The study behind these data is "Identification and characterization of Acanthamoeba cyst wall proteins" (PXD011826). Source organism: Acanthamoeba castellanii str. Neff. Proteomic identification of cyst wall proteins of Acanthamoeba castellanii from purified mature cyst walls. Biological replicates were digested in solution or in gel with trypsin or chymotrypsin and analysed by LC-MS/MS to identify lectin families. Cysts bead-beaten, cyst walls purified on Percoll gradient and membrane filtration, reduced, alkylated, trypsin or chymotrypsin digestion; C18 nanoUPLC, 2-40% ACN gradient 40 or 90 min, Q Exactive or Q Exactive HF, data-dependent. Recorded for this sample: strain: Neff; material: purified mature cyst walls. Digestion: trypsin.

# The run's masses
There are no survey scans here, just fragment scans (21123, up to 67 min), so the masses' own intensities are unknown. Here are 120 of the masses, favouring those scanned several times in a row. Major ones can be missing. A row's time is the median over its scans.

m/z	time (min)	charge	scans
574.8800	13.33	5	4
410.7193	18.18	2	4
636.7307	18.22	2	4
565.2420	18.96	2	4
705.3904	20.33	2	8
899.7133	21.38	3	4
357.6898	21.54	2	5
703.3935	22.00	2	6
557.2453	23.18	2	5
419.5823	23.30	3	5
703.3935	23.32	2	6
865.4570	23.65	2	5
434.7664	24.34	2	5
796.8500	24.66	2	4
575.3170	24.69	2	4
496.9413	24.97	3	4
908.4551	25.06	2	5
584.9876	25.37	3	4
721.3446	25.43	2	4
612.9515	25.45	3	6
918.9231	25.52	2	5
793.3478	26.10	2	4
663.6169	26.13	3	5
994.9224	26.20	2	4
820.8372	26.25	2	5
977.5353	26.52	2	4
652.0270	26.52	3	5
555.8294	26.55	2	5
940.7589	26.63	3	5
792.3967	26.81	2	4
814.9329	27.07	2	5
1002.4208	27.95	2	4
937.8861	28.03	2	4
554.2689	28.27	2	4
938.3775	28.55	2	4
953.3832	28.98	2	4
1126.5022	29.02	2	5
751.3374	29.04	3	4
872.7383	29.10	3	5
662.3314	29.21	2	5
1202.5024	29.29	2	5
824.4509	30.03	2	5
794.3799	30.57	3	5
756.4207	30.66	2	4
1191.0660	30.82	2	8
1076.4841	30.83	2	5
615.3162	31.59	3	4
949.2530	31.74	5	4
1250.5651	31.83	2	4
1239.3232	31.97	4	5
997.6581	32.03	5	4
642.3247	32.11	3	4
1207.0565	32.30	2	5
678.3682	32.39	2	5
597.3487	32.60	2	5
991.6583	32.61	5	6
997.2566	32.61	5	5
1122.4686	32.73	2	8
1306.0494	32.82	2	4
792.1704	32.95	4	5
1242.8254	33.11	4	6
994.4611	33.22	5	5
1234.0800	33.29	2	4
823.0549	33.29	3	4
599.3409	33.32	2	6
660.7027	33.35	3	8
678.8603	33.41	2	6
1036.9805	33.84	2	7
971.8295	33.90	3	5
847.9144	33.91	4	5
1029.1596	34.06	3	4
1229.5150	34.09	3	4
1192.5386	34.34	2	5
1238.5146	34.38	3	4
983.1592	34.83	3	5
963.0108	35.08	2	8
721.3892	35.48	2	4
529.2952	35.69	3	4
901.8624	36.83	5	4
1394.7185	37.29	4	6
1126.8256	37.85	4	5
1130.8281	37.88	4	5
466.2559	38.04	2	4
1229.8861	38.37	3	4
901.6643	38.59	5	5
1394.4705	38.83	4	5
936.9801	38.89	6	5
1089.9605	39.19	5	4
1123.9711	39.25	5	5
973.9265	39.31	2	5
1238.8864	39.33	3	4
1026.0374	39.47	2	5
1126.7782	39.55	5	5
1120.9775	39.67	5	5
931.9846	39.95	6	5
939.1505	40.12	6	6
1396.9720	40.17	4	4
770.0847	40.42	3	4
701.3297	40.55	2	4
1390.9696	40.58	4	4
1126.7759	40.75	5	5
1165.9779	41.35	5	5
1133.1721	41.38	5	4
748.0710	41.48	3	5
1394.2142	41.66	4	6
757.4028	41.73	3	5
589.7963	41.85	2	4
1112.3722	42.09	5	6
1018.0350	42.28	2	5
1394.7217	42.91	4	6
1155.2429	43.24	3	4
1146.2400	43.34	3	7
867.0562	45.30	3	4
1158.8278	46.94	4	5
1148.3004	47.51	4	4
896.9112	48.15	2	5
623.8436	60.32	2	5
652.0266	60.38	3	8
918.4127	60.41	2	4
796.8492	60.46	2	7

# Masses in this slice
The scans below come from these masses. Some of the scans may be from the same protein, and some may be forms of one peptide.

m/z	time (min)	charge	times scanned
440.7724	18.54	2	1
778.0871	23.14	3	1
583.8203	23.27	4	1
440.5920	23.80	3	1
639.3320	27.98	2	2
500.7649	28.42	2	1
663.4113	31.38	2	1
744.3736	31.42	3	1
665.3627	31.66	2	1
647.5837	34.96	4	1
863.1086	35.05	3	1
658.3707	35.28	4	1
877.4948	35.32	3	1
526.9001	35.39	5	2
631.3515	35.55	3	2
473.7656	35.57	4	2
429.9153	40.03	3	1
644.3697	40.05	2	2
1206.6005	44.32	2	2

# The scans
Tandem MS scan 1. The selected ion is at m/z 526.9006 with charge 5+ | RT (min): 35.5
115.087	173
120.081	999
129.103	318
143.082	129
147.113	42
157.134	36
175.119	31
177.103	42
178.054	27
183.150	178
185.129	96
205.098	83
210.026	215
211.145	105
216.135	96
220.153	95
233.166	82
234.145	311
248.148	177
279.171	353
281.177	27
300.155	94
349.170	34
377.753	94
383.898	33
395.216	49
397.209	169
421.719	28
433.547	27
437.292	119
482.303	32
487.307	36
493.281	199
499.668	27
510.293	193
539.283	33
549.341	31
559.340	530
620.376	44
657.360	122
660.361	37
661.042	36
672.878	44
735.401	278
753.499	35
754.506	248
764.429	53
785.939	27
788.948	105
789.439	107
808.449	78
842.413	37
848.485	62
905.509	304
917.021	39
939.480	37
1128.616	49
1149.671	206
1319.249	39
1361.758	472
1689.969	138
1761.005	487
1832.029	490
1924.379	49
Assignment: AAPLGELFAALSKPDVHRVPIVDSK (prob. 0.99)
Protein: CBS domain containing protein (ACA1_088950, L8GVN6)
Ion assignments: {"120.081": "immonium F", "1832.029": "y17+", "1761.005": "y16+", "1361.758": "y12+", "129.103": "y1-H2O+", "234.145": "y2+", "1149.671": "y10+", "510.293": "PLGEL internal", "183.150": "PL-CO internal", "115.087": "a2+", "397.209": "PLGE internal", "1689.969": "y15+", "143.082": "b2+", "657.360": "PLGELF internal", "788.948": "y14++", "211.145": "PL internal", "185.129": "AL internal", "216.135": "y2-H2O+", "300.155": "LGE internal", "672.878": "y12-NH3++", "147.113": "y1+", "157.134": "AL-CO internal", "349.170": "y3+", "539.283": "b6+", "383.898": "y10+++"}

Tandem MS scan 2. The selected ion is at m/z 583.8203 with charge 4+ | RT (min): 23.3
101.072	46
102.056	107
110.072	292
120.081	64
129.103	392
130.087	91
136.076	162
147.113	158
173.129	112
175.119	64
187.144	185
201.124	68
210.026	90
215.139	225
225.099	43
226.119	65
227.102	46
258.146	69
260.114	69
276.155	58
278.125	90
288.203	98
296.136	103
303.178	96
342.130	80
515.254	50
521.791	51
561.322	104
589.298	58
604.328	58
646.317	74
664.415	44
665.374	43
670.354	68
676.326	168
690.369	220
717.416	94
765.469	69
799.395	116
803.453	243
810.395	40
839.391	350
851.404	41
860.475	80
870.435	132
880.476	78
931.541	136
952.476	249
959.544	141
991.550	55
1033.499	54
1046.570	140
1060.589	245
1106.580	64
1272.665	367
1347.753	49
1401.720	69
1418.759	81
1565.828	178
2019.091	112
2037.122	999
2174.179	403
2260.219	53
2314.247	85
Assignment: ASHPRPITVTPEDKLETALEK (prob. 0.99)
Protein: CBS domain containing protein (ACA1_088950, L8GVN6)
Ion assignments: {"2037.122": "y18+", "2174.179": "y19+", "129.103": "y1-H2O+", "1272.665": "y11+", "110.072": "immonium H", "1060.589": "b10+", "803.453": "y7+", "215.139": "IT internal", "690.369": "y6+", "187.144": "IT-CO internal", "147.113": "y1+", "959.544": "b9+", "1046.570": "y9+", "931.541": "y8+", "173.129": "TV-CO internal", "2019.091": "y18-H2O+", "102.056": "immonium E", "561.322": "y5+", "296.136": "b3+", "130.087": "y1-NH3+", "278.125": "b3-H2O+", "342.130": "PED internal", "860.475": "b8+", "258.146": "y2-H2O+", "1401.720": "b13+", "201.124": "TV internal", "276.155": "y2+", "521.791": "b10-H2O++", "227.102": "PE internal", "664.415": "PRPITV internal", "225.099": "SH internal"}

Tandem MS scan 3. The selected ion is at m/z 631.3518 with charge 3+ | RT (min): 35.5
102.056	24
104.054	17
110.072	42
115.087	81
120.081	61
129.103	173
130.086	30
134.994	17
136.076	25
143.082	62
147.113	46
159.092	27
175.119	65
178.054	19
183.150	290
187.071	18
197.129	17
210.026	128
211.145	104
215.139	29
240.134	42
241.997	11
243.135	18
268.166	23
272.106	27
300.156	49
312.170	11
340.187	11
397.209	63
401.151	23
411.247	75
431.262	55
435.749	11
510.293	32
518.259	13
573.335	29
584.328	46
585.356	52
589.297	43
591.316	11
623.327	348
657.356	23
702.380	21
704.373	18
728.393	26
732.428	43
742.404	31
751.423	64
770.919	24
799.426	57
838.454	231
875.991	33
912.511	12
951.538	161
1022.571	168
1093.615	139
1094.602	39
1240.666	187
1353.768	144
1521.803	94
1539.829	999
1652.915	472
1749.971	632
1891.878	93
Against scan 1, the neutral mass is about 738.43 Da lighter. The peaks in common include that scan's b2+. Moved by the same mass: scan 1's y10+ to 411.247 (y3+ here), y12+ to 623.327 (y5+ here), y15+ to 951.538 (y8+ here), y16+ to 1022.571 (y9+ here), y17+ to 1093.615 (y10+ here).
Assignment: AAPLGELFAALSKPDVHR (prob. 0.99)
Protein: CBS domain containing protein (ACA1_088950, L8GVN6)
Ion assignments: {"1539.829": "y14+", "1749.971": "y16+", "1652.915": "y15+", "623.327": "y5+", "183.150": "PL-CO internal", "838.454": "y7+", "1022.571": "y9+", "951.538": "y8+", "1353.768": "y12+", "1093.615": "y10+", "211.145": "PL internal", "115.087": "a2+", "411.247": "y3+", "175.119": "y1+", "751.423": "y6+", "397.209": "PLGE internal", "143.082": "b2+", "120.081": "immonium F", "300.156": "LGE internal", "240.134": "b3+", "110.072": "immonium H", "510.293": "PLGEL internal", "215.139": "EL-CO internal", "102.056": "immonium E", "268.166": "PLG internal", "243.135": "EL internal", "187.071": "GE internal", "312.170": "y5++"}

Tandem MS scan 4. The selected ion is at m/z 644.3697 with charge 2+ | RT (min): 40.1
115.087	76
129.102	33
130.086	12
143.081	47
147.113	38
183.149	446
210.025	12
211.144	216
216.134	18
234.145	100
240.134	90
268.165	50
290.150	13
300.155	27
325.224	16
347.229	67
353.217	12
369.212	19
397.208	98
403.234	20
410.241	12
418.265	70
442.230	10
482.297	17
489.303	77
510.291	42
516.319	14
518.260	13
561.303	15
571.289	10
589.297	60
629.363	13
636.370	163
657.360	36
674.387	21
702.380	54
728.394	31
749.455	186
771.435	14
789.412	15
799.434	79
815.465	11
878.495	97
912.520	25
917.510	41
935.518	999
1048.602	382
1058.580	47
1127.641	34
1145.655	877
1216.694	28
Compared with scan 3, the neutral mass is about 604.31 Da lighter. The peaks in common include scan 3's b2+ and b3+. Moved by the same mass: scan 3's y6+ to 147.113 (y1+ here), y7+ to 234.145 (y2+ here), y8+ to 347.229 (y3+ here), y9+ to 418.265 (y4+ here), y10+ to 489.303 (y5+ here).
Assignment: AAPLGELFAALSK (prob. 0.99)
Protein: CBS domain containing protein (ACA1_088950, L8GVN6)
Ion assignments: {"935.518": "y9+", "1145.655": "y11+", "183.149": "PL-CO internal", "1048.602": "y10+", "211.144": "PL internal", "749.455": "y7+", "636.370": "y6+", "234.145": "y2+", "397.208": "PLGE internal", "878.495": "y8+", "240.134": "b3+", "799.434": "b8+", "489.303": "y5+", "115.087": "a2+", "418.265": "y4+", "347.229": "y3+", "268.165": "PLG internal", "143.081": "b2+", "510.291": "PLGEL internal", "917.510": "y9-H2O+", "147.113": "y1+", "657.360": "PLGELF internal", "1127.641": "y11-H2O+", "129.102": "y1-H2O+", "1216.694": "y12+", "300.155": "LGE internal", "403.234": "LFAA internal", "216.134": "y2-H2O+", "325.224": "a4+", "771.435": "a8+", "290.150": "FAA internal", "130.086": "y1-NH3+", "353.217": "b4+", "410.241": "b5+"}

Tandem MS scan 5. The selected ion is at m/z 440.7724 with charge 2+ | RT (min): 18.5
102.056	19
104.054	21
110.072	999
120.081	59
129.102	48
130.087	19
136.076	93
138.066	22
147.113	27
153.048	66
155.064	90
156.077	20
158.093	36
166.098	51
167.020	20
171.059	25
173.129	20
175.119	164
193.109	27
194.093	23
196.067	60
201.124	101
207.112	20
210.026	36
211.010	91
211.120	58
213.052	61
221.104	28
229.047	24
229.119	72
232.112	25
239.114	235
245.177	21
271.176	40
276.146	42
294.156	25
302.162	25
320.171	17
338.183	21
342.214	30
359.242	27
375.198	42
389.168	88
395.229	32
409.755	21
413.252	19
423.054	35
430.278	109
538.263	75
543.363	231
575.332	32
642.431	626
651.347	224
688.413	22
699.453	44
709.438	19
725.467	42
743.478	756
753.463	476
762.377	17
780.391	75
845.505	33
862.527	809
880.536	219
Assignment: HTVIAALR (prob. 0.99)
Protein: CBS domain containing protein (ACA1_088950, L8GVN6)
Ion assignments: {"110.072": "immonium H", "743.478": "y7+", "642.431": "y6+", "239.114": "b2+", "543.363": "y5+", "880.536": "precursor+", "175.119": "y1+", "430.278": "y4+", "201.124": "TV internal", "211.120": "a2+", "725.467": "y7-H2O+", "271.176": "y2-NH3+", "158.093": "y1-NH3+", "575.332": "b6-H2O+", "342.214": "y3-NH3+", "221.104": "b2-H2O+", "359.242": "y3+", "688.413": "b7-H2O+", "338.183": "b3+", "173.129": "TV-CO internal", "413.252": "y4-NH3+", "320.171": "b3-H2O+"}

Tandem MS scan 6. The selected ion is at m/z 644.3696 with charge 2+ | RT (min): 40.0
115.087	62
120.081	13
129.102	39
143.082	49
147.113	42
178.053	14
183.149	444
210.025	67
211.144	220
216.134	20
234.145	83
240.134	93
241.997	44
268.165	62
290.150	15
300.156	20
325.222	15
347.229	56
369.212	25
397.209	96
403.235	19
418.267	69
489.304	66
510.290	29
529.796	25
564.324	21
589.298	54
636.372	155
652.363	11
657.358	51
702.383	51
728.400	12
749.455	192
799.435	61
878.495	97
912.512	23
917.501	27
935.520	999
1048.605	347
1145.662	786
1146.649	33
The same precursor as scan 4 and at about the same time. The peaks in common include scan 4's y4+, y5+, y6+, y7+, y8+, y9+, y10+ and y11+.
Assignment: AAPLGELFAALSK (prob. 0.99)
Protein: CBS domain containing protein (ACA1_088950, L8GVN6)
Ion assignments: {"935.520": "y9+", "1145.662": "y11+", "183.149": "PL-CO internal", "1048.605": "y10+", "211.144": "PL internal", "749.455": "y7+", "636.372": "y6+", "878.495": "y8+", "397.209": "PLGE internal", "240.134": "b3+", "234.145": "y2+", "418.267": "y4+", "489.304": "y5+", "268.165": "PLG internal", "115.087": "a2+", "799.435": "b8+", "347.229": "y3+", "657.358": "PLGELF internal", "143.082": "b2+", "147.113": "y1+", "129.102": "y1-H2O+", "510.290": "PLGEL internal", "917.501": "y9-H2O+", "564.324": "y11-H2O++", "216.134": "y2-H2O+", "300.156": "LGE internal", "403.235": "LFAA internal", "290.150": "FAA internal", "120.081": "immonium F", "652.363": "b7+"}

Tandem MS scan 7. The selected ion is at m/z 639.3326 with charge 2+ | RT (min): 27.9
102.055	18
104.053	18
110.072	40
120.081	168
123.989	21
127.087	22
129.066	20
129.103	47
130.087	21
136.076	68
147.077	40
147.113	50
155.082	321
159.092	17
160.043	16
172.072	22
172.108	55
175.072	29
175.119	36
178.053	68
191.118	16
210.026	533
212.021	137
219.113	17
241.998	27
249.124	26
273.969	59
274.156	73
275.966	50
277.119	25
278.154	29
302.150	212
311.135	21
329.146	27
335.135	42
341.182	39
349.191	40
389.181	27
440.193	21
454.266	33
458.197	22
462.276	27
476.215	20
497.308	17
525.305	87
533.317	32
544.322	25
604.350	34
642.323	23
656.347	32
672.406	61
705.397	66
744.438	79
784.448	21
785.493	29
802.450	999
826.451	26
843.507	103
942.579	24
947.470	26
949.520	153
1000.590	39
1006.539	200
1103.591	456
Assignment: SSPGFPTAALAMK (prob. 0.99)
Protein: CBS domain containing protein (ACA1_088950, L8GVN6)
Ion assignments: {"802.450": "y8+", "1103.591": "y11+", "155.082": "PG internal", "302.150": "PGF internal", "1006.539": "y10+", "120.081": "immonium F", "949.520": "y9+", "525.305": "PTAALA internal", "705.397": "y7+", "147.113": "y1+", "129.103": "y1-H2O+", "349.191": "y3+", "147.077": "a2+", "341.182": "PTAA internal", "604.350": "y6+", "454.266": "PTAAL internal", "533.317": "y5+", "175.072": "b2+", "278.154": "y2+", "462.276": "y4+", "389.181": "SPGF internal", "329.146": "b4+", "127.087": "PG-CO internal", "130.087": "y1-NH3+", "311.135": "b4-H2O+", "476.215": "b5+", "104.053": "immonium M"}

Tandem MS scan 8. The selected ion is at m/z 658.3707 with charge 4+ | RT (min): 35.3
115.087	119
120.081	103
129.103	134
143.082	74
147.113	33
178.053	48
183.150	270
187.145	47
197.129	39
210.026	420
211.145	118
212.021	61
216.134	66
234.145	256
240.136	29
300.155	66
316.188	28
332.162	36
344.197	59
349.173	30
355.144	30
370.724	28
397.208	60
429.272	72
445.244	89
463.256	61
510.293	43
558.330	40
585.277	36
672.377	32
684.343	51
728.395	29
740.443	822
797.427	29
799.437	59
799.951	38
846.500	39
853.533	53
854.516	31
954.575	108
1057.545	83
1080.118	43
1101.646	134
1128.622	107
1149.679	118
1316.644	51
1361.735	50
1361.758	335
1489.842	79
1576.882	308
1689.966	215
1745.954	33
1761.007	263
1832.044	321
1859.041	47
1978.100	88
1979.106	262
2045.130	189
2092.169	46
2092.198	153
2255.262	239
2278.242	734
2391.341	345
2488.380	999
Same neutral mass as scan 1, in a different charge state and at about the same time. The peaks in common include scan 1's y1+, y2+, y3+, y10+, y12+, y15+, y16+ and y17+.
Assignment: AAPLGELFAALSKPDVHRVPIVDSK (prob. 0.99)
Protein: CBS domain containing protein (ACA1_088950, L8GVN6)
Ion assignments: {"2488.380": "y23+", "2278.242": "y21+", "2391.341": "y22+", "1361.758": "y12+", "1832.044": "y17+", "1576.882": "y14+", "183.150": "PL-CO internal", "1761.007": "y16+", "1979.106": "y18+", "234.145": "y2+", "1689.966": "y15+", "2092.198": "y19+", "129.103": "y1-H2O+", "115.087": "a2+", "1149.679": "y10+", "211.145": "PL internal", "120.081": "immonium F", "1489.842": "y13+", "143.082": "b2+", "300.155": "LGE internal", "216.134": "y2-H2O+", "397.208": "PLGE internal", "799.437": "b8+", "510.293": "PLGEL internal", "197.129": "VP internal", "147.113": "y1+", "672.377": "y12-H2O++", "349.173": "y3+", "240.136": "b3+"}
Further peaks fit a co-eluting peptide: ITFTLPLVNAAR, charge 2, m/z 658.39; its peaks: b4+ 463.256, y7+ 740.443, y8+ 853.533, y9+ 954.575, y10+ 1101.646

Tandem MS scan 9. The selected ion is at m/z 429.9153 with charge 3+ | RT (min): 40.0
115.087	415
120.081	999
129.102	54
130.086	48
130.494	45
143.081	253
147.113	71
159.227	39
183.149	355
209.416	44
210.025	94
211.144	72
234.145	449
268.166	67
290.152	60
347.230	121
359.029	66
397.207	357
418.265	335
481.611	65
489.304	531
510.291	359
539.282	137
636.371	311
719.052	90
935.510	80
The same neutral mass as scan 6, at another charge and at about the same time. The peaks in common include scan 6's b2+, y1+, y2+, y3+, y4+, y5+, y6+ and y9+.
Assignment: AAPLGELFAALSK (prob. 0.99)
Protein: CBS domain containing protein (ACA1_088950, L8GVN6)
Ion assignments: {"120.081": "immonium F", "489.304": "y5+", "234.145": "y2+", "115.087": "a2+", "510.291": "PLGEL internal", "397.207": "PLGE internal", "183.149": "PL-CO internal", "418.265": "y4+", "636.371": "y6+", "143.081": "b2+", "539.282": "b6+", "347.230": "y3+", "935.510": "y9+", "211.144": "PL internal", "147.113": "y1+", "268.166": "PLG internal", "290.152": "FAA internal", "129.102": "y1-H2O+", "130.086": "y1-NH3+"}

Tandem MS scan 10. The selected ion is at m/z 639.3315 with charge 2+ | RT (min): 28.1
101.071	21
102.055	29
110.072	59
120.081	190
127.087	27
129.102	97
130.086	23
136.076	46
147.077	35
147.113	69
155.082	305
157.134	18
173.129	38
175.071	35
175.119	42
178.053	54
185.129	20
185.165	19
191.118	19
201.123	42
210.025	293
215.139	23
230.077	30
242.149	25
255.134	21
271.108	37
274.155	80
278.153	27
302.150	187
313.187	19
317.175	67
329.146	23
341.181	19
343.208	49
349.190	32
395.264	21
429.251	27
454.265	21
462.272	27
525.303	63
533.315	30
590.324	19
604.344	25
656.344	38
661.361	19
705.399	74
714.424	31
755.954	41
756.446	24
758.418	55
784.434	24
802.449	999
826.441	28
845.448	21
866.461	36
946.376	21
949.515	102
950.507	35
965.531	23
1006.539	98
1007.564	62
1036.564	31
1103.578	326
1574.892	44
Same precursor as scan 7 and at about the same time. Recurring here: that scan's y3+, y4+, y5+, y6+, y7+, y8+, y9+ and y10+.
Assignment: SSPGFPTAALAMK (prob. 0.99)
Protein: CBS domain containing protein (ACA1_088950, L8GVN6)
Ion assignments: {"802.449": "y8+", "155.082": "PG internal", "120.081": "immonium F", "302.150": "PGF internal", "949.515": "y9+", "1006.539": "y10+", "129.102": "y1-H2O+", "705.399": "y7+", "147.113": "y1+", "525.303": "PTAALA internal", "175.071": "b2+", "147.077": "a2+", "349.190": "y3+", "533.315": "y5+", "278.153": "y2+", "462.272": "y4+", "127.087": "PG-CO internal", "604.344": "y6+", "784.434": "y8-H2O+", "130.086": "y1-NH3+", "329.146": "b4+", "454.265": "PTAAL internal", "185.129": "AL internal", "341.181": "PTAA internal", "157.134": "AL-CO internal"}

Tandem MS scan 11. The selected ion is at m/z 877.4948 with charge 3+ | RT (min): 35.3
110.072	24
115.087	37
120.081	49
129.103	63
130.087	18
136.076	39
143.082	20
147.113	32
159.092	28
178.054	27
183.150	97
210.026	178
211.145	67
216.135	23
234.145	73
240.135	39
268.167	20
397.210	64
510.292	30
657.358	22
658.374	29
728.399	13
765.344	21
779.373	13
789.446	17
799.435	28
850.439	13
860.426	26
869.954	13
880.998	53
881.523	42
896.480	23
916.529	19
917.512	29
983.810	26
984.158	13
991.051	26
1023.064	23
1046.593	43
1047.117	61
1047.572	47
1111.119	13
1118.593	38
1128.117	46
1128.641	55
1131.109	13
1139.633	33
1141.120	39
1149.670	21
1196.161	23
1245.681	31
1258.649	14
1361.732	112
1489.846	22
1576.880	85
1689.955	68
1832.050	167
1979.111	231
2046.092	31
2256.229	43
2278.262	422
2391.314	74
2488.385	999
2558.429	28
Same neutral mass as scan 1, at another charge and at about the same time. Recurring here: scan 1's b2+, y1+, y2+, y10+, y12+, y15+ and y17+.
Assignment: AAPLGELFAALSKPDVHRVPIVDSK (prob. 0.99)
Protein: CBS domain containing protein (ACA1_088950, L8GVN6)
Ion assignments: {"2488.385": "y23+", "2278.262": "y21+", "1979.111": "y18+", "1832.050": "y17+", "1361.732": "y12+", "183.150": "PL-CO internal", "1576.880": "y14+", "2391.314": "y22+", "234.145": "y2+", "1689.955": "y15+", "211.145": "PL internal", "397.210": "PLGE internal", "129.103": "y1-H2O+", "880.998": "y16++", "120.081": "immonium F", "1046.593": "y19++", "240.135": "b3+", "115.087": "a2+", "1139.633": "y21++", "147.113": "y1+", "510.292": "PLGEL internal", "658.374": "y6+", "799.435": "b8+", "110.072": "immonium H", "1196.161": "y22++", "216.135": "y2-H2O+", "657.358": "PLGELF internal", "1489.846": "y13+", "1149.670": "y10+", "143.082": "b2+", "268.167": "PLG internal", "916.529": "y17++", "130.087": "y1-NH3+", "1111.119": "y20++", "1131.109": "y21-NH3++"}

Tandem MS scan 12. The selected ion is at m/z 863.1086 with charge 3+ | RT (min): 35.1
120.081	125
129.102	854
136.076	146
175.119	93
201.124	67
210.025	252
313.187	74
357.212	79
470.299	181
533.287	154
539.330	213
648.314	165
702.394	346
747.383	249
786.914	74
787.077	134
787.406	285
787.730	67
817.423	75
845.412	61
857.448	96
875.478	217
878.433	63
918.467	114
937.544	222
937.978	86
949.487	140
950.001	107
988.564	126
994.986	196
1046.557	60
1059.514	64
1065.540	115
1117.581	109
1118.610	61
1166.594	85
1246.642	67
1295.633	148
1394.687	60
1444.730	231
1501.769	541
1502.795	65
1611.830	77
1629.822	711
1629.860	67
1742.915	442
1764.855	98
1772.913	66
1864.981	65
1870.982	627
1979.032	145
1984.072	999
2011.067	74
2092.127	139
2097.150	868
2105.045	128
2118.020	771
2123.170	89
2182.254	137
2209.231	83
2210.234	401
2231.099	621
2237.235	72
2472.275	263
Assignment: DLKIEDMLGAGPTEELKVDMLNR (prob. 0.99)
Protein: CBS domain containing protein (ACA1_088950, L8GVN6)
Ion assignments: {"2118.020": "y19+", "1629.822": "y15+", "2231.099": "y20+", "1501.769": "y13+", "1742.915": "y16+", "787.406": "y21+++ iso1", "2472.275": "y22+", "747.383": "y6+", "1444.730": "y12+", "875.478": "y7+", "994.986": "y18++", "470.299": "b4+", "648.314": "y5+", "533.287": "y4+", "787.077": "y21+++", "988.564": "y8+", "857.448": "precursor-NH3+++", "175.119": "y1+", "357.212": "b3+", "1611.830": "y15-H2O+", "786.914": "y14++", "201.124": "a2+", "1246.642": "y10+", "1059.514": "y19++", "845.412": "b7+"}

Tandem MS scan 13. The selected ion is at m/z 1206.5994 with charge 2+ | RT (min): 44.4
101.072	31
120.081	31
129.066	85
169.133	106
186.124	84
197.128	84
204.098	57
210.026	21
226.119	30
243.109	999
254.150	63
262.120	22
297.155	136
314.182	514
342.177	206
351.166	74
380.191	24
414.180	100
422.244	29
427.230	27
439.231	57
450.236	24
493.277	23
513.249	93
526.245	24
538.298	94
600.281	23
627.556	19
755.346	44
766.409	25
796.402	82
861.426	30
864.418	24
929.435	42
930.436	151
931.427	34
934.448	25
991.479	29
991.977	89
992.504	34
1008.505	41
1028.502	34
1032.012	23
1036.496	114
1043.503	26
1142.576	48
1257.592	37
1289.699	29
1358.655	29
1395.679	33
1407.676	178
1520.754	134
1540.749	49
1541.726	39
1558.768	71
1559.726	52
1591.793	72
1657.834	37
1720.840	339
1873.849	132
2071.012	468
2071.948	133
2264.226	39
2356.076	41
Assignment: GANVPVGC(cam)VSLTDVIHELAEFNA (prob. 0.99)
Protein: CBS domain containing protein (ACA1_088950, L8GVN6)
Ion assignments: {"243.109": "b3+", "314.182": "a4+", "2071.012": "y19+", "342.177": "b4+", "930.436": "y8+", "169.133": "VP-CO internal", "414.180": "PVGC(cam) internal", "538.298": "b6+", "513.249": "PVGC(cam)V internal", "129.066": "b2+", "197.128": "VP internal", "351.166": "y3+", "1558.768": "y14+", "254.150": "PVG internal", "204.098": "y2+", "439.231": "b5+", "1540.749": "y14-H2O+", "1142.576": "y10+", "755.346": "b8+", "929.435": "y17-NH3++", "1541.726": "y14-NH3+", "1657.834": "y15+", "1257.592": "y11+", "120.081": "immonium F", "101.072": "a2+", "1358.655": "y12+", "1043.503": "y9+", "380.191": "IHE internal", "600.281": "PVGC(cam)VS internal", "493.277": "IHEL internal", "262.120": "FN internal"}

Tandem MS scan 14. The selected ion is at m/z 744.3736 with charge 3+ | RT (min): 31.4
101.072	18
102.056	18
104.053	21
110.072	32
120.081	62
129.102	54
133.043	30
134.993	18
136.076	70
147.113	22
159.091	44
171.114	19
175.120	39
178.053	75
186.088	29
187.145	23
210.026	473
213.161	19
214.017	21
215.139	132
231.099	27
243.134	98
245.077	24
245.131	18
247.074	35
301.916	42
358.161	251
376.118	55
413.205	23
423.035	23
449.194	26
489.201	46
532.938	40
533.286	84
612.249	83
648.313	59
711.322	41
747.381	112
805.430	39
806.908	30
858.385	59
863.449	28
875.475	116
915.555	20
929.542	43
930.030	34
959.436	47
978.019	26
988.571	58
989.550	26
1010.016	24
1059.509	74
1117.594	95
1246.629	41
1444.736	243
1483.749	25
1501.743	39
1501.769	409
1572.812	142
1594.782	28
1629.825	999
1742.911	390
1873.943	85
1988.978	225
Against scan 12, this peptide measures about 356.20 Da lighter. The peaks in common include that scan's y5+, y6+, y7+, y12+, y13+, y15+, y16+ and y19++. Shifted by that mass: scan 12's b7+ to 489.201 (b4+ here).
Assignment: IEDMLGAGPTEELKVDMLNR (prob. 0.99)
Protein: CBS domain containing protein (ACA1_088950, L8GVN6)
Ion assignments: {"1629.825": "y15+", "1501.769": "y13+", "1742.911": "y16+", "358.161": "b3+", "1444.736": "y12+", "1988.978": "y18+", "1572.812": "y14+", "215.139": "a2+", "875.475": "y7+", "747.381": "y6+", "243.134": "b2+", "1117.594": "y9+", "1873.943": "y17+", "533.286": "y4+", "1059.509": "y19++", "648.313": "y5+", "376.118": "EDM internal", "489.201": "b4+", "175.120": "y1+", "247.074": "DM internal", "806.908": "y15-NH3++", "186.088": "GAG internal", "863.449": "y16-NH3++", "231.099": "TE internal", "1483.749": "y13-H2O+", "245.077": "ED internal", "104.053": "immonium M", "171.114": "LG internal", "102.056": "immonium E", "245.131": "ML internal"}

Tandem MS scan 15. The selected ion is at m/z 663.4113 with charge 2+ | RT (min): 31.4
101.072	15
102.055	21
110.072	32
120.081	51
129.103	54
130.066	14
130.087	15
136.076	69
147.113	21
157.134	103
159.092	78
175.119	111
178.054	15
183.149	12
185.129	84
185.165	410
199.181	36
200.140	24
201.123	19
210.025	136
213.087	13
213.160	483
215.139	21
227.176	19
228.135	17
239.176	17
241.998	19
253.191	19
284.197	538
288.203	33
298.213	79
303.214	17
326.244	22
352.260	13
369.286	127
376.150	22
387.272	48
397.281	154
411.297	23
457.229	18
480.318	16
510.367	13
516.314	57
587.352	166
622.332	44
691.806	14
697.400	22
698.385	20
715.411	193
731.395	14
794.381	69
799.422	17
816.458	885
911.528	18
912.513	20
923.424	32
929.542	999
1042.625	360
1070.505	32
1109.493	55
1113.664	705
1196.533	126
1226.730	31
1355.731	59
Assignment: VLAIITQAEVIR (prob. 0.99)
Protein: CBS domain containing protein (ACA1_088950, L8GVN6)
Ion assignments: {"929.542": "y8+", "816.458": "y7+", "1113.664": "y10+", "284.197": "b3+", "213.160": "b2+", "185.165": "a2+", "1042.625": "y9+", "715.411": "y6+", "587.352": "y5+", "397.281": "b4+", "369.286": "a4+", "175.119": "y1+", "157.134": "LA-CO internal", "185.129": "LA internal", "298.213": "LAI internal", "516.314": "y4+", "387.272": "y3+", "199.181": "II-CO internal", "288.203": "y2+", "411.297": "LAII internal", "697.400": "y6-H2O+", "215.139": "IT internal", "102.055": "immonium E", "912.513": "y8-NH3+", "698.385": "y6-NH3+", "227.176": "II internal", "911.528": "y8-H2O+", "101.072": "immonium Q", "510.367": "b5+"}
Further peaks fit a co-eluting peptide: LVETYWSWEGDFGDRK, charge 3, m/z 663.31; its peaks: y1+ 147.113, y2+ 303.214, y5+ 622.332, y7+ 794.381, y8+ 923.424, y10+ 1196.533

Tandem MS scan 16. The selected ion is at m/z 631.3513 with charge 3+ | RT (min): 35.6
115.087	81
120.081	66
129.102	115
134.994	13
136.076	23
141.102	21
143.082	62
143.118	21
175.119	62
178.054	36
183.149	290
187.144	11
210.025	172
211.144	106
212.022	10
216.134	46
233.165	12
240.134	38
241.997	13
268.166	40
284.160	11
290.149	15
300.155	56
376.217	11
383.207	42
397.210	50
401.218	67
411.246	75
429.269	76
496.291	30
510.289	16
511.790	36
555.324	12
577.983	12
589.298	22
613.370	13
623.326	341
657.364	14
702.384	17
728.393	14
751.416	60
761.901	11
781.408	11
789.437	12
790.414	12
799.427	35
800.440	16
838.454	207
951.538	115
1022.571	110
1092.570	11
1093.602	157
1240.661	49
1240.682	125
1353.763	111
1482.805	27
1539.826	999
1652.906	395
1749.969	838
Same precursor as scan 3 and at about the same time. Shared peaks include scan 3's y7+, y8+, y9+, y10+, y12+, y14+, y15+ and y16+.
Assignment: AAPLGELFAALSKPDVHR (prob. 0.99)
Protein: CBS domain containing protein (ACA1_088950, L8GVN6)
Ion assignments: {"1539.826": "y14+", "1749.969": "y16+", "1652.906": "y15+", "623.326": "y5+", "183.149": "PL-CO internal", "838.454": "y7+", "1093.602": "y10+", "1240.682": "y11+", "951.538": "y8+", "1353.763": "y12+", "1022.571": "y9+", "211.144": "PL internal", "115.087": "a2+", "411.246": "y3+", "120.081": "immonium F", "175.119": "y1+", "143.082": "b2+", "751.416": "y6+", "300.155": "LGE internal", "397.210": "PLGE internal", "216.134": "SK internal", "268.166": "PLG internal", "240.134": "b3+", "511.790": "y9++", "799.427": "b8+", "1482.805": "y13+", "510.289": "PLGEL internal", "290.149": "FAA internal", "657.364": "PLGELF internal", "376.217": "y6++", "761.901": "y14-NH3++"}

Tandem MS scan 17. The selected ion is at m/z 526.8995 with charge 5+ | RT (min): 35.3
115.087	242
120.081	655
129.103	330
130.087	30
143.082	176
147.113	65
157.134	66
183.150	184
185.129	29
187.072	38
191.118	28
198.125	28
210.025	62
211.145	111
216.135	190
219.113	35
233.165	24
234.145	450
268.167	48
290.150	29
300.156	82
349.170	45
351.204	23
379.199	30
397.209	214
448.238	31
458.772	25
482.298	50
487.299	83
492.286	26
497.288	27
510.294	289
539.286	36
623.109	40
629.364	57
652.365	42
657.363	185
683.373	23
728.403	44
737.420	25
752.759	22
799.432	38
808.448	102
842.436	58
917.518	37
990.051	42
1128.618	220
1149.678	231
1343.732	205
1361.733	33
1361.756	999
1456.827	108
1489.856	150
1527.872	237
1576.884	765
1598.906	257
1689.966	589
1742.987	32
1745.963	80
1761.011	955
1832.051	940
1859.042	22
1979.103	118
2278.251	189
Same neutral mass as scan 11, in a different charge state and at about the same time. Shared peaks include that scan's y10+, y12+, y13+, y14+, y15+, y17+, y18+ and y21+.
Assignment: AAPLGELFAALSKPDVHRVPIVDSK (prob. 0.99)
Protein: CBS domain containing protein (ACA1_088950, L8GVN6)
Ion assignments: {"1361.756": "y12+", "1761.011": "y16+", "1832.051": "y17+", "1576.884": "y14+", "120.081": "immonium F", "1689.966": "y15+", "234.145": "y2+", "129.103": "y1-H2O+", "510.294": "PLGEL internal", "115.087": "a2+", "1149.678": "y10+", "397.209": "PLGE internal", "1343.732": "y12-H2O+", "216.135": "y2-H2O+", "2278.251": "y21+", "657.363": "PLGELF internal", "183.150": "PL-CO internal", "143.082": "b2+", "1489.856": "y13+", "1979.103": "y18+", "211.145": "PL internal", "300.156": "LGE internal", "157.134": "AL-CO internal", "147.113": "y1+", "268.167": "PLG internal", "349.170": "y3+", "728.403": "b21+++", "652.365": "b7+", "990.051": "y18++", "187.072": "GE internal", "799.432": "b8+", "539.286": "b6+", "219.113": "FA internal", "1742.987": "y16-H2O+", "448.238": "y4+", "130.087": "y1-NH3+", "290.150": "FAA internal", "185.129": "AL internal", "191.118": "FA-CO internal", "497.288": "y13+++"}

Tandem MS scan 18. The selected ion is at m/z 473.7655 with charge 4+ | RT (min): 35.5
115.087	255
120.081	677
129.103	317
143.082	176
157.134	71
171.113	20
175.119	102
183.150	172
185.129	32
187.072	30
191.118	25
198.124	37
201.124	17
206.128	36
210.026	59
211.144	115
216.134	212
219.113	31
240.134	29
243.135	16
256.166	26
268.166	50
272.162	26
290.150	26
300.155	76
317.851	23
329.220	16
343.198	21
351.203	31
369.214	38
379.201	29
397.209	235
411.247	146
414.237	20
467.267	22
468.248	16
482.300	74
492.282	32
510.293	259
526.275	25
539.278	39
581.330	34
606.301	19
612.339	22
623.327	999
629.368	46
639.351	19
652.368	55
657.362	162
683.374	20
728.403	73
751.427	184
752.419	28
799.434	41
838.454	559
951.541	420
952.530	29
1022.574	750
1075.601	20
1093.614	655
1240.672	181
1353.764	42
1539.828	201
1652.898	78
The same neutral mass as scan 3, at another charge and at about the same time. Recurring here: scan 3's y6+, y7+, y8+, y9+, y10+, y12+, y14+ and y15+.
Assignment: AAPLGELFAALSKPDVHR (prob. 0.99)
Protein: CBS domain containing protein (ACA1_088950, L8GVN6)
Ion assignments: {"623.327": "y5+", "1022.574": "y9+", "120.081": "immonium F", "1093.614": "y10+", "838.454": "y7+", "951.541": "y8+", "510.293": "PLGEL internal", "115.087": "a2+", "397.209": "PLGE internal", "216.134": "SK internal", "1539.828": "y14+", "751.427": "y6+", "1240.672": "y11+", "143.082": "b2+", "183.150": "PL-CO internal", "657.362": "PLGELF internal", "411.247": "y3+", "211.144": "PL internal", "175.119": "y1+", "1652.898": "y15+", "300.155": "LGE internal", "157.134": "AL-CO internal", "652.368": "b7+", "268.166": "PLG internal", "1353.764": "y12+", "799.434": "b8+", "539.278": "b6+", "198.124": "SK-H2O internal", "206.128": "y3++", "185.129": "AL internal", "219.113": "FA internal", "187.072": "GE internal", "240.134": "b3+", "290.150": "FAA internal", "272.162": "ALS internal", "256.166": "AAL internal", "526.275": "y4+", "191.118": "FA-CO internal", "317.851": "y8+++", "612.339": "y11-NH3++", "467.267": "y8-H2O++", "343.198": "AALS internal", "414.237": "y11+++", "1075.601": "y10-H2O+", "171.113": "LG internal", "606.301": "y5-NH3+", "201.124": "LS internal", "329.220": "LSK internal", "243.135": "EL internal"}

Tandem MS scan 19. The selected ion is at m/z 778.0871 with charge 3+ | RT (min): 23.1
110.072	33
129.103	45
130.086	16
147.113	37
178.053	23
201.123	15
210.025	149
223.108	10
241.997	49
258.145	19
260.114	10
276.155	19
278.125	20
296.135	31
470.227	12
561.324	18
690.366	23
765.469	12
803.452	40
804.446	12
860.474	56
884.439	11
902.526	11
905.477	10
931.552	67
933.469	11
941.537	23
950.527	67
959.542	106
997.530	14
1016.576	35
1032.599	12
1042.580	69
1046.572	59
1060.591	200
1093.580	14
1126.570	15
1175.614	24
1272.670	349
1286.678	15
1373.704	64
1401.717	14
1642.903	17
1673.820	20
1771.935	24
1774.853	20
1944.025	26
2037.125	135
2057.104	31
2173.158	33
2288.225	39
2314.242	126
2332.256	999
Same neutral mass as scan 2, in a different charge state and at about the same time. Recurring here: that scan's y2+, y5+, y6+, y7+, y8+, y9+, y11+ and y18+.
Assignment: ASHPRPITVTPEDKLETALEK (prob. 0.99)
Protein: CBS domain containing protein (ACA1_088950, L8GVN6)
Ion assignments: {"2332.256": "precursor+", "1272.670": "y11+", "1060.591": "b10+", "2037.125": "y18+", "959.542": "b9+", "1042.580": "b10-H2O+", "931.552": "y8+", "1046.572": "y9+", "860.474": "b8+", "129.103": "y1-H2O+", "803.452": "y7+", "147.113": "y1+", "110.072": "immonium H", "296.135": "b3+", "2057.104": "b19+", "1944.025": "b18+", "1771.935": "b16+", "1175.614": "y10+", "690.366": "y6+", "941.537": "b9-H2O+", "278.125": "b3-H2O+", "258.145": "y2-H2O+", "276.155": "y2+", "561.324": "y5+", "1642.903": "b15+", "130.086": "y1-NH3+", "201.123": "TV internal", "1286.678": "b12+", "1401.717": "b13+", "1093.580": "b20++", "1032.599": "a10+", "470.227": "PEDK internal"}

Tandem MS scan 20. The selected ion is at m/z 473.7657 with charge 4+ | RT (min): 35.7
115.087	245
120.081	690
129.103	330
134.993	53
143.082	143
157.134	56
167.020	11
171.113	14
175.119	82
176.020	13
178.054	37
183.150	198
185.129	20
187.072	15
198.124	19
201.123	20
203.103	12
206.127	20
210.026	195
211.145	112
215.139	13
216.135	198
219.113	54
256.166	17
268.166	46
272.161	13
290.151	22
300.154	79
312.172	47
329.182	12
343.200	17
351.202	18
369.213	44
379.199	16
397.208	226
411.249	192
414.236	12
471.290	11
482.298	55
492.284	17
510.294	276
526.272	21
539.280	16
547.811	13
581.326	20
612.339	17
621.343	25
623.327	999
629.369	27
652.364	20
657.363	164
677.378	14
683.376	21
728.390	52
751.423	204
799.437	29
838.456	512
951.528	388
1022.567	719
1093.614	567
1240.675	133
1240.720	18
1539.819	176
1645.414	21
Same neutral mass as scan 3, in a different charge state and at about the same time. The peaks in common include that scan's y5+, y5++, y6+, y7+, y8+, y9+, y10+ and y14+.
Assignment: AAPLGELFAALSKPDVHR (prob. 0.99)
Protein: CBS domain containing protein (ACA1_088950, L8GVN6)
Ion assignments: {"623.327": "y5+", "1022.567": "y9+", "120.081": "immonium F", "1093.614": "y10+", "838.456": "y7+", "951.528": "y8+", "510.294": "PLGEL internal", "115.087": "a2+", "397.208": "PLGE internal", "751.423": "y6+", "183.150": "PL-CO internal", "216.135": "SK internal", "411.249": "y3+", "1539.819": "y14+", "657.363": "PLGELF internal", "143.082": "b2+", "1240.675": "y11+", "211.145": "PL internal", "175.119": "y1+", "300.154": "LGE internal", "157.134": "AL-CO internal", "219.113": "FA internal", "312.172": "y5++", "268.166": "PLG internal", "799.437": "b8+", "290.151": "FAA internal", "526.272": "y4+", "206.127": "y3++", "652.364": "b7+", "185.129": "AL internal", "201.123": "LS internal", "198.124": "SK-H2O internal", "612.339": "y11-NH3++", "256.166": "AAL internal", "343.200": "AALS internal", "539.280": "b6+", "187.072": "GE internal", "677.378": "y12++", "171.113": "LG internal", "272.161": "ALS internal", "414.236": "y11+++"}

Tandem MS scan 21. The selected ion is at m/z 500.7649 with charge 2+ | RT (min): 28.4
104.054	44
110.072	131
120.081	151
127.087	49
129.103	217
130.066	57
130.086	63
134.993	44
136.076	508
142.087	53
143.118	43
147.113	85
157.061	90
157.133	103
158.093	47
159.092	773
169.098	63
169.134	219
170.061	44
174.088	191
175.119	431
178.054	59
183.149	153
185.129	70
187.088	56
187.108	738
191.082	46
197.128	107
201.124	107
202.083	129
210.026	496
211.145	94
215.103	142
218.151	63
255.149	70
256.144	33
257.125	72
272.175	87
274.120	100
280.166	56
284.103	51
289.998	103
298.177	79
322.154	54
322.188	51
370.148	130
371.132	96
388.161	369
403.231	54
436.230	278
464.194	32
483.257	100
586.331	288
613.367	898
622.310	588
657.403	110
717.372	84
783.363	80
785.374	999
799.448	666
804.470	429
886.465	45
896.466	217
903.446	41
Assignment: NSWLPLDR (prob. 0.98)
Protein: CBS domain containing protein (ACA1_088950, L8GVN6)
Ion assignments: {"613.367": "y5+", "159.092": "immonium W", "799.448": "y6+", "175.119": "y1+", "388.161": "b3+", "174.088": "a2+", "370.148": "b3-H2O+", "202.083": "b2+", "483.257": "y4-NH3+", "371.132": "b3-NH3+", "298.177": "y5-H2O++", "403.231": "y3+", "158.093": "y1-NH3+"}

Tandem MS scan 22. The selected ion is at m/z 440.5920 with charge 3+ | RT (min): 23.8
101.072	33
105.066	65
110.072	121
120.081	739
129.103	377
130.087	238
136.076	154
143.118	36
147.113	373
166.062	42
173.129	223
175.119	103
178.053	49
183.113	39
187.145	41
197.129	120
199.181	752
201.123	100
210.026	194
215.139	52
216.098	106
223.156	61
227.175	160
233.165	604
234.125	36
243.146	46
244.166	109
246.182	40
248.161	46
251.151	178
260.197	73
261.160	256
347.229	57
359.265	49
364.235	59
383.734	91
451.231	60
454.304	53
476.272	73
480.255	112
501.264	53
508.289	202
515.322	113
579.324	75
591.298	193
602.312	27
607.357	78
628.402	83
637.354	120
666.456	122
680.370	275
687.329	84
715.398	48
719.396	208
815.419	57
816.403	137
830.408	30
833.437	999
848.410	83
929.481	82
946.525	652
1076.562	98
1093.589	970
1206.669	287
Assignment: IIFLNKDETVK (prob. 0.99)
Protein: CBS domain containing protein (ACA1_088950, L8GVN6)
Ion assignments: {"833.437": "y7+", "1093.589": "y9+", "199.181": "a2+", "120.081": "immonium F", "946.525": "y8+", "233.165": "IF-CO internal", "129.103": "y1-H2O+", "147.113": "y1+", "1206.669": "y10+", "261.160": "IF internal", "130.087": "y1-NH3+", "173.129": "TV-CO internal", "719.396": "y6+", "591.298": "y5+", "227.175": "b2+", "816.403": "y7-NH3+", "201.123": "TV internal", "1076.562": "y9-NH3+", "476.272": "y4+", "347.229": "y3+", "815.419": "y7-H2O+", "243.146": "NK internal", "246.182": "y2+", "183.113": "TV-H2O internal"}

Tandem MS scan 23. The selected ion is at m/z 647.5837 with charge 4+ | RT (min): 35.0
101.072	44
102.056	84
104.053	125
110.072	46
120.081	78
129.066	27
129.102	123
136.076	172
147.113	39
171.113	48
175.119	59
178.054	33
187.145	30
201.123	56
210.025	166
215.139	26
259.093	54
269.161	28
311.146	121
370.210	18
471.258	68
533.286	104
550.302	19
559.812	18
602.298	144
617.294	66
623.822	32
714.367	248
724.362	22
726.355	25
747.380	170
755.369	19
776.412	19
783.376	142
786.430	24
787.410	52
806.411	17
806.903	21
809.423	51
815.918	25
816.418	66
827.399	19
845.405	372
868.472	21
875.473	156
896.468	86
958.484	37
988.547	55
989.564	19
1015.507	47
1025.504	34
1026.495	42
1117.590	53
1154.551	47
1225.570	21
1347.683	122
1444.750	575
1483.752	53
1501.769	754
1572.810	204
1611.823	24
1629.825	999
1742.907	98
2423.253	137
Same neutral mass as scan 12, in a different charge state and at about the same time. The peaks in common include scan 12's y4+, y6+, y7+, y8+, y12+, y13+, y15+ and y16+.
Assignment: DLKIEDMLGAGPTEELKVDMLNR (prob. 0.99)
Protein: CBS domain containing protein (ACA1_088950, L8GVN6)
Ion assignments: {"1629.825": "y15+", "1501.769": "y13+", "1444.750": "y12+", "845.405": "b7+", "714.367": "b6+", "1572.810": "y14+", "747.380": "y6+", "875.473": "y7+", "104.053": "immonium M", "1347.683": "y11+", "533.286": "y4+", "1742.907": "y16+", "102.056": "immonium E", "175.119": "y1+", "201.123": "a2+", "988.547": "y8+", "259.093": "EE internal", "1483.752": "y13-H2O+", "1117.590": "y9+", "171.113": "LG internal", "1015.507": "b9+", "101.072": "GA-CO internal", "958.484": "b8+", "623.822": "y10++", "129.066": "GA internal", "1611.823": "y15-H2O+", "806.903": "y15-NH3++", "827.399": "b7-H2O+", "550.302": "y9-H2O++", "806.411": "y15-H2O++"}

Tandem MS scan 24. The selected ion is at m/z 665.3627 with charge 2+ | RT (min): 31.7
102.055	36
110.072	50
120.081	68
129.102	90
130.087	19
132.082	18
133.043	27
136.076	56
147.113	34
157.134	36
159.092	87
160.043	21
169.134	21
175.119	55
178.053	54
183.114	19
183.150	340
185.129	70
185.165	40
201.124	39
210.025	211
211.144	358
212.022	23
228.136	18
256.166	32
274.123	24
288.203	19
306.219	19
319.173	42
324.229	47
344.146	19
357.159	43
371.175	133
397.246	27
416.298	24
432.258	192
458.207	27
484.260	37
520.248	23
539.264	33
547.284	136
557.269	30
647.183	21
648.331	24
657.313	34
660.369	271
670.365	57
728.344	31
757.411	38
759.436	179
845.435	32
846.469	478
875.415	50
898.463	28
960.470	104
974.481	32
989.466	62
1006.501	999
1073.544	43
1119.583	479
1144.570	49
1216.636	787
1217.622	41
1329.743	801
Assignment: LPIC(cam)SVIDLSGR (prob. 0.99)
Protein: CBS domain containing protein (ACA1_088950, L8GVN6)
Ion assignments: {"1006.501": "y9+", "1216.636": "y11+", "1119.583": "y10+", "846.469": "y8+", "211.144": "b2+", "183.150": "a2+", "660.369": "y6+", "432.258": "y4+", "759.436": "y7+", "547.284": "y5+", "371.175": "PIC(cam) internal", "989.466": "y9-NH3+", "670.365": "b6+", "175.119": "y1+", "324.229": "b3+", "319.173": "y3+", "201.124": "LS internal", "484.260": "b4+", "898.463": "b8+", "133.043": "immonium C(cam)", "458.207": "PIC(cam)S internal", "274.123": "IC(cam) internal", "183.114": "LS-H2O internal", "306.219": "b3-H2O+"}

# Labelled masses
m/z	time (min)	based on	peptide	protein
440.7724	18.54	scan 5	HTVIAALR	CBS domain containing protein (L8GVN6)
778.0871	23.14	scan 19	ASHPRPITVTPEDKLETALEK	CBS domain containing protein (L8GVN6)
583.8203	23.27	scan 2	ASHPRPITVTPEDKLETALEK	CBS domain containing protein (L8GVN6)
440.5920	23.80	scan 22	IIFLNKDETVK	CBS domain containing protein (L8GVN6)
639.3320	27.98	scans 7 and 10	SSPGFPTAALAMK	CBS domain containing protein (L8GVN6)
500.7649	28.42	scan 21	NSWLPLDR	CBS domain containing protein (L8GVN6)
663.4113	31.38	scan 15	VLAIITQAEVIR	CBS domain containing protein (L8GVN6)
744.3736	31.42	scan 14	IEDMLGAGPTEELKVDMLNR	CBS domain containing protein (L8GVN6)
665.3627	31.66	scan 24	LPIC(cam)SVIDLSGR	CBS domain containing protein (L8GVN6)
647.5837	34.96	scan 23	DLKIEDMLGAGPTEELKVDMLNR	CBS domain containing protein (L8GVN6)
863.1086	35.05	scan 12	DLKIEDMLGAGPTEELKVDMLNR	CBS domain containing protein (L8GVN6)
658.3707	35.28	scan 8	AAPLGELFAALSKPDVHRVPIVDSK	CBS domain containing protein (L8GVN6)
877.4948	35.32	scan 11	AAPLGELFAALSKPDVHRVPIVDSK	CBS domain containing protein (L8GVN6)
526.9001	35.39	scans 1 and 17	AAPLGELFAALSKPDVHRVPIVDSK	CBS domain containing protein (L8GVN6)
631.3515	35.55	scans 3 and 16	AAPLGELFAALSKPDVHR	CBS domain containing protein (L8GVN6)
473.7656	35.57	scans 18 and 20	AAPLGELFAALSKPDVHR	CBS domain containing protein (L8GVN6)
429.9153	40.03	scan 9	AAPLGELFAALSK	CBS domain containing protein (L8GVN6)
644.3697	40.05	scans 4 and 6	AAPLGELFAALSK	CBS domain containing protein (L8GVN6)
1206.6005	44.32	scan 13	GANVPVGC(cam)VSLTDVIHELAEFNA	CBS domain containing protein (L8GVN6)

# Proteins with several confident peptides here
- Scans 1, 2, 3, 4, 5, 6, 7, 8, 9, 10, 11, 12, 13, 14, 15, 16, 17, 18, 19, 20, 21, 22, 23 and 24: 13 peptides of CBS domain containing protein (ACA1_088950, L8GVN6). These scans cover residues 14-47, 103-147, 168-179, 186-198, 223-230, 295-315 and 352-374 of its 374 residues.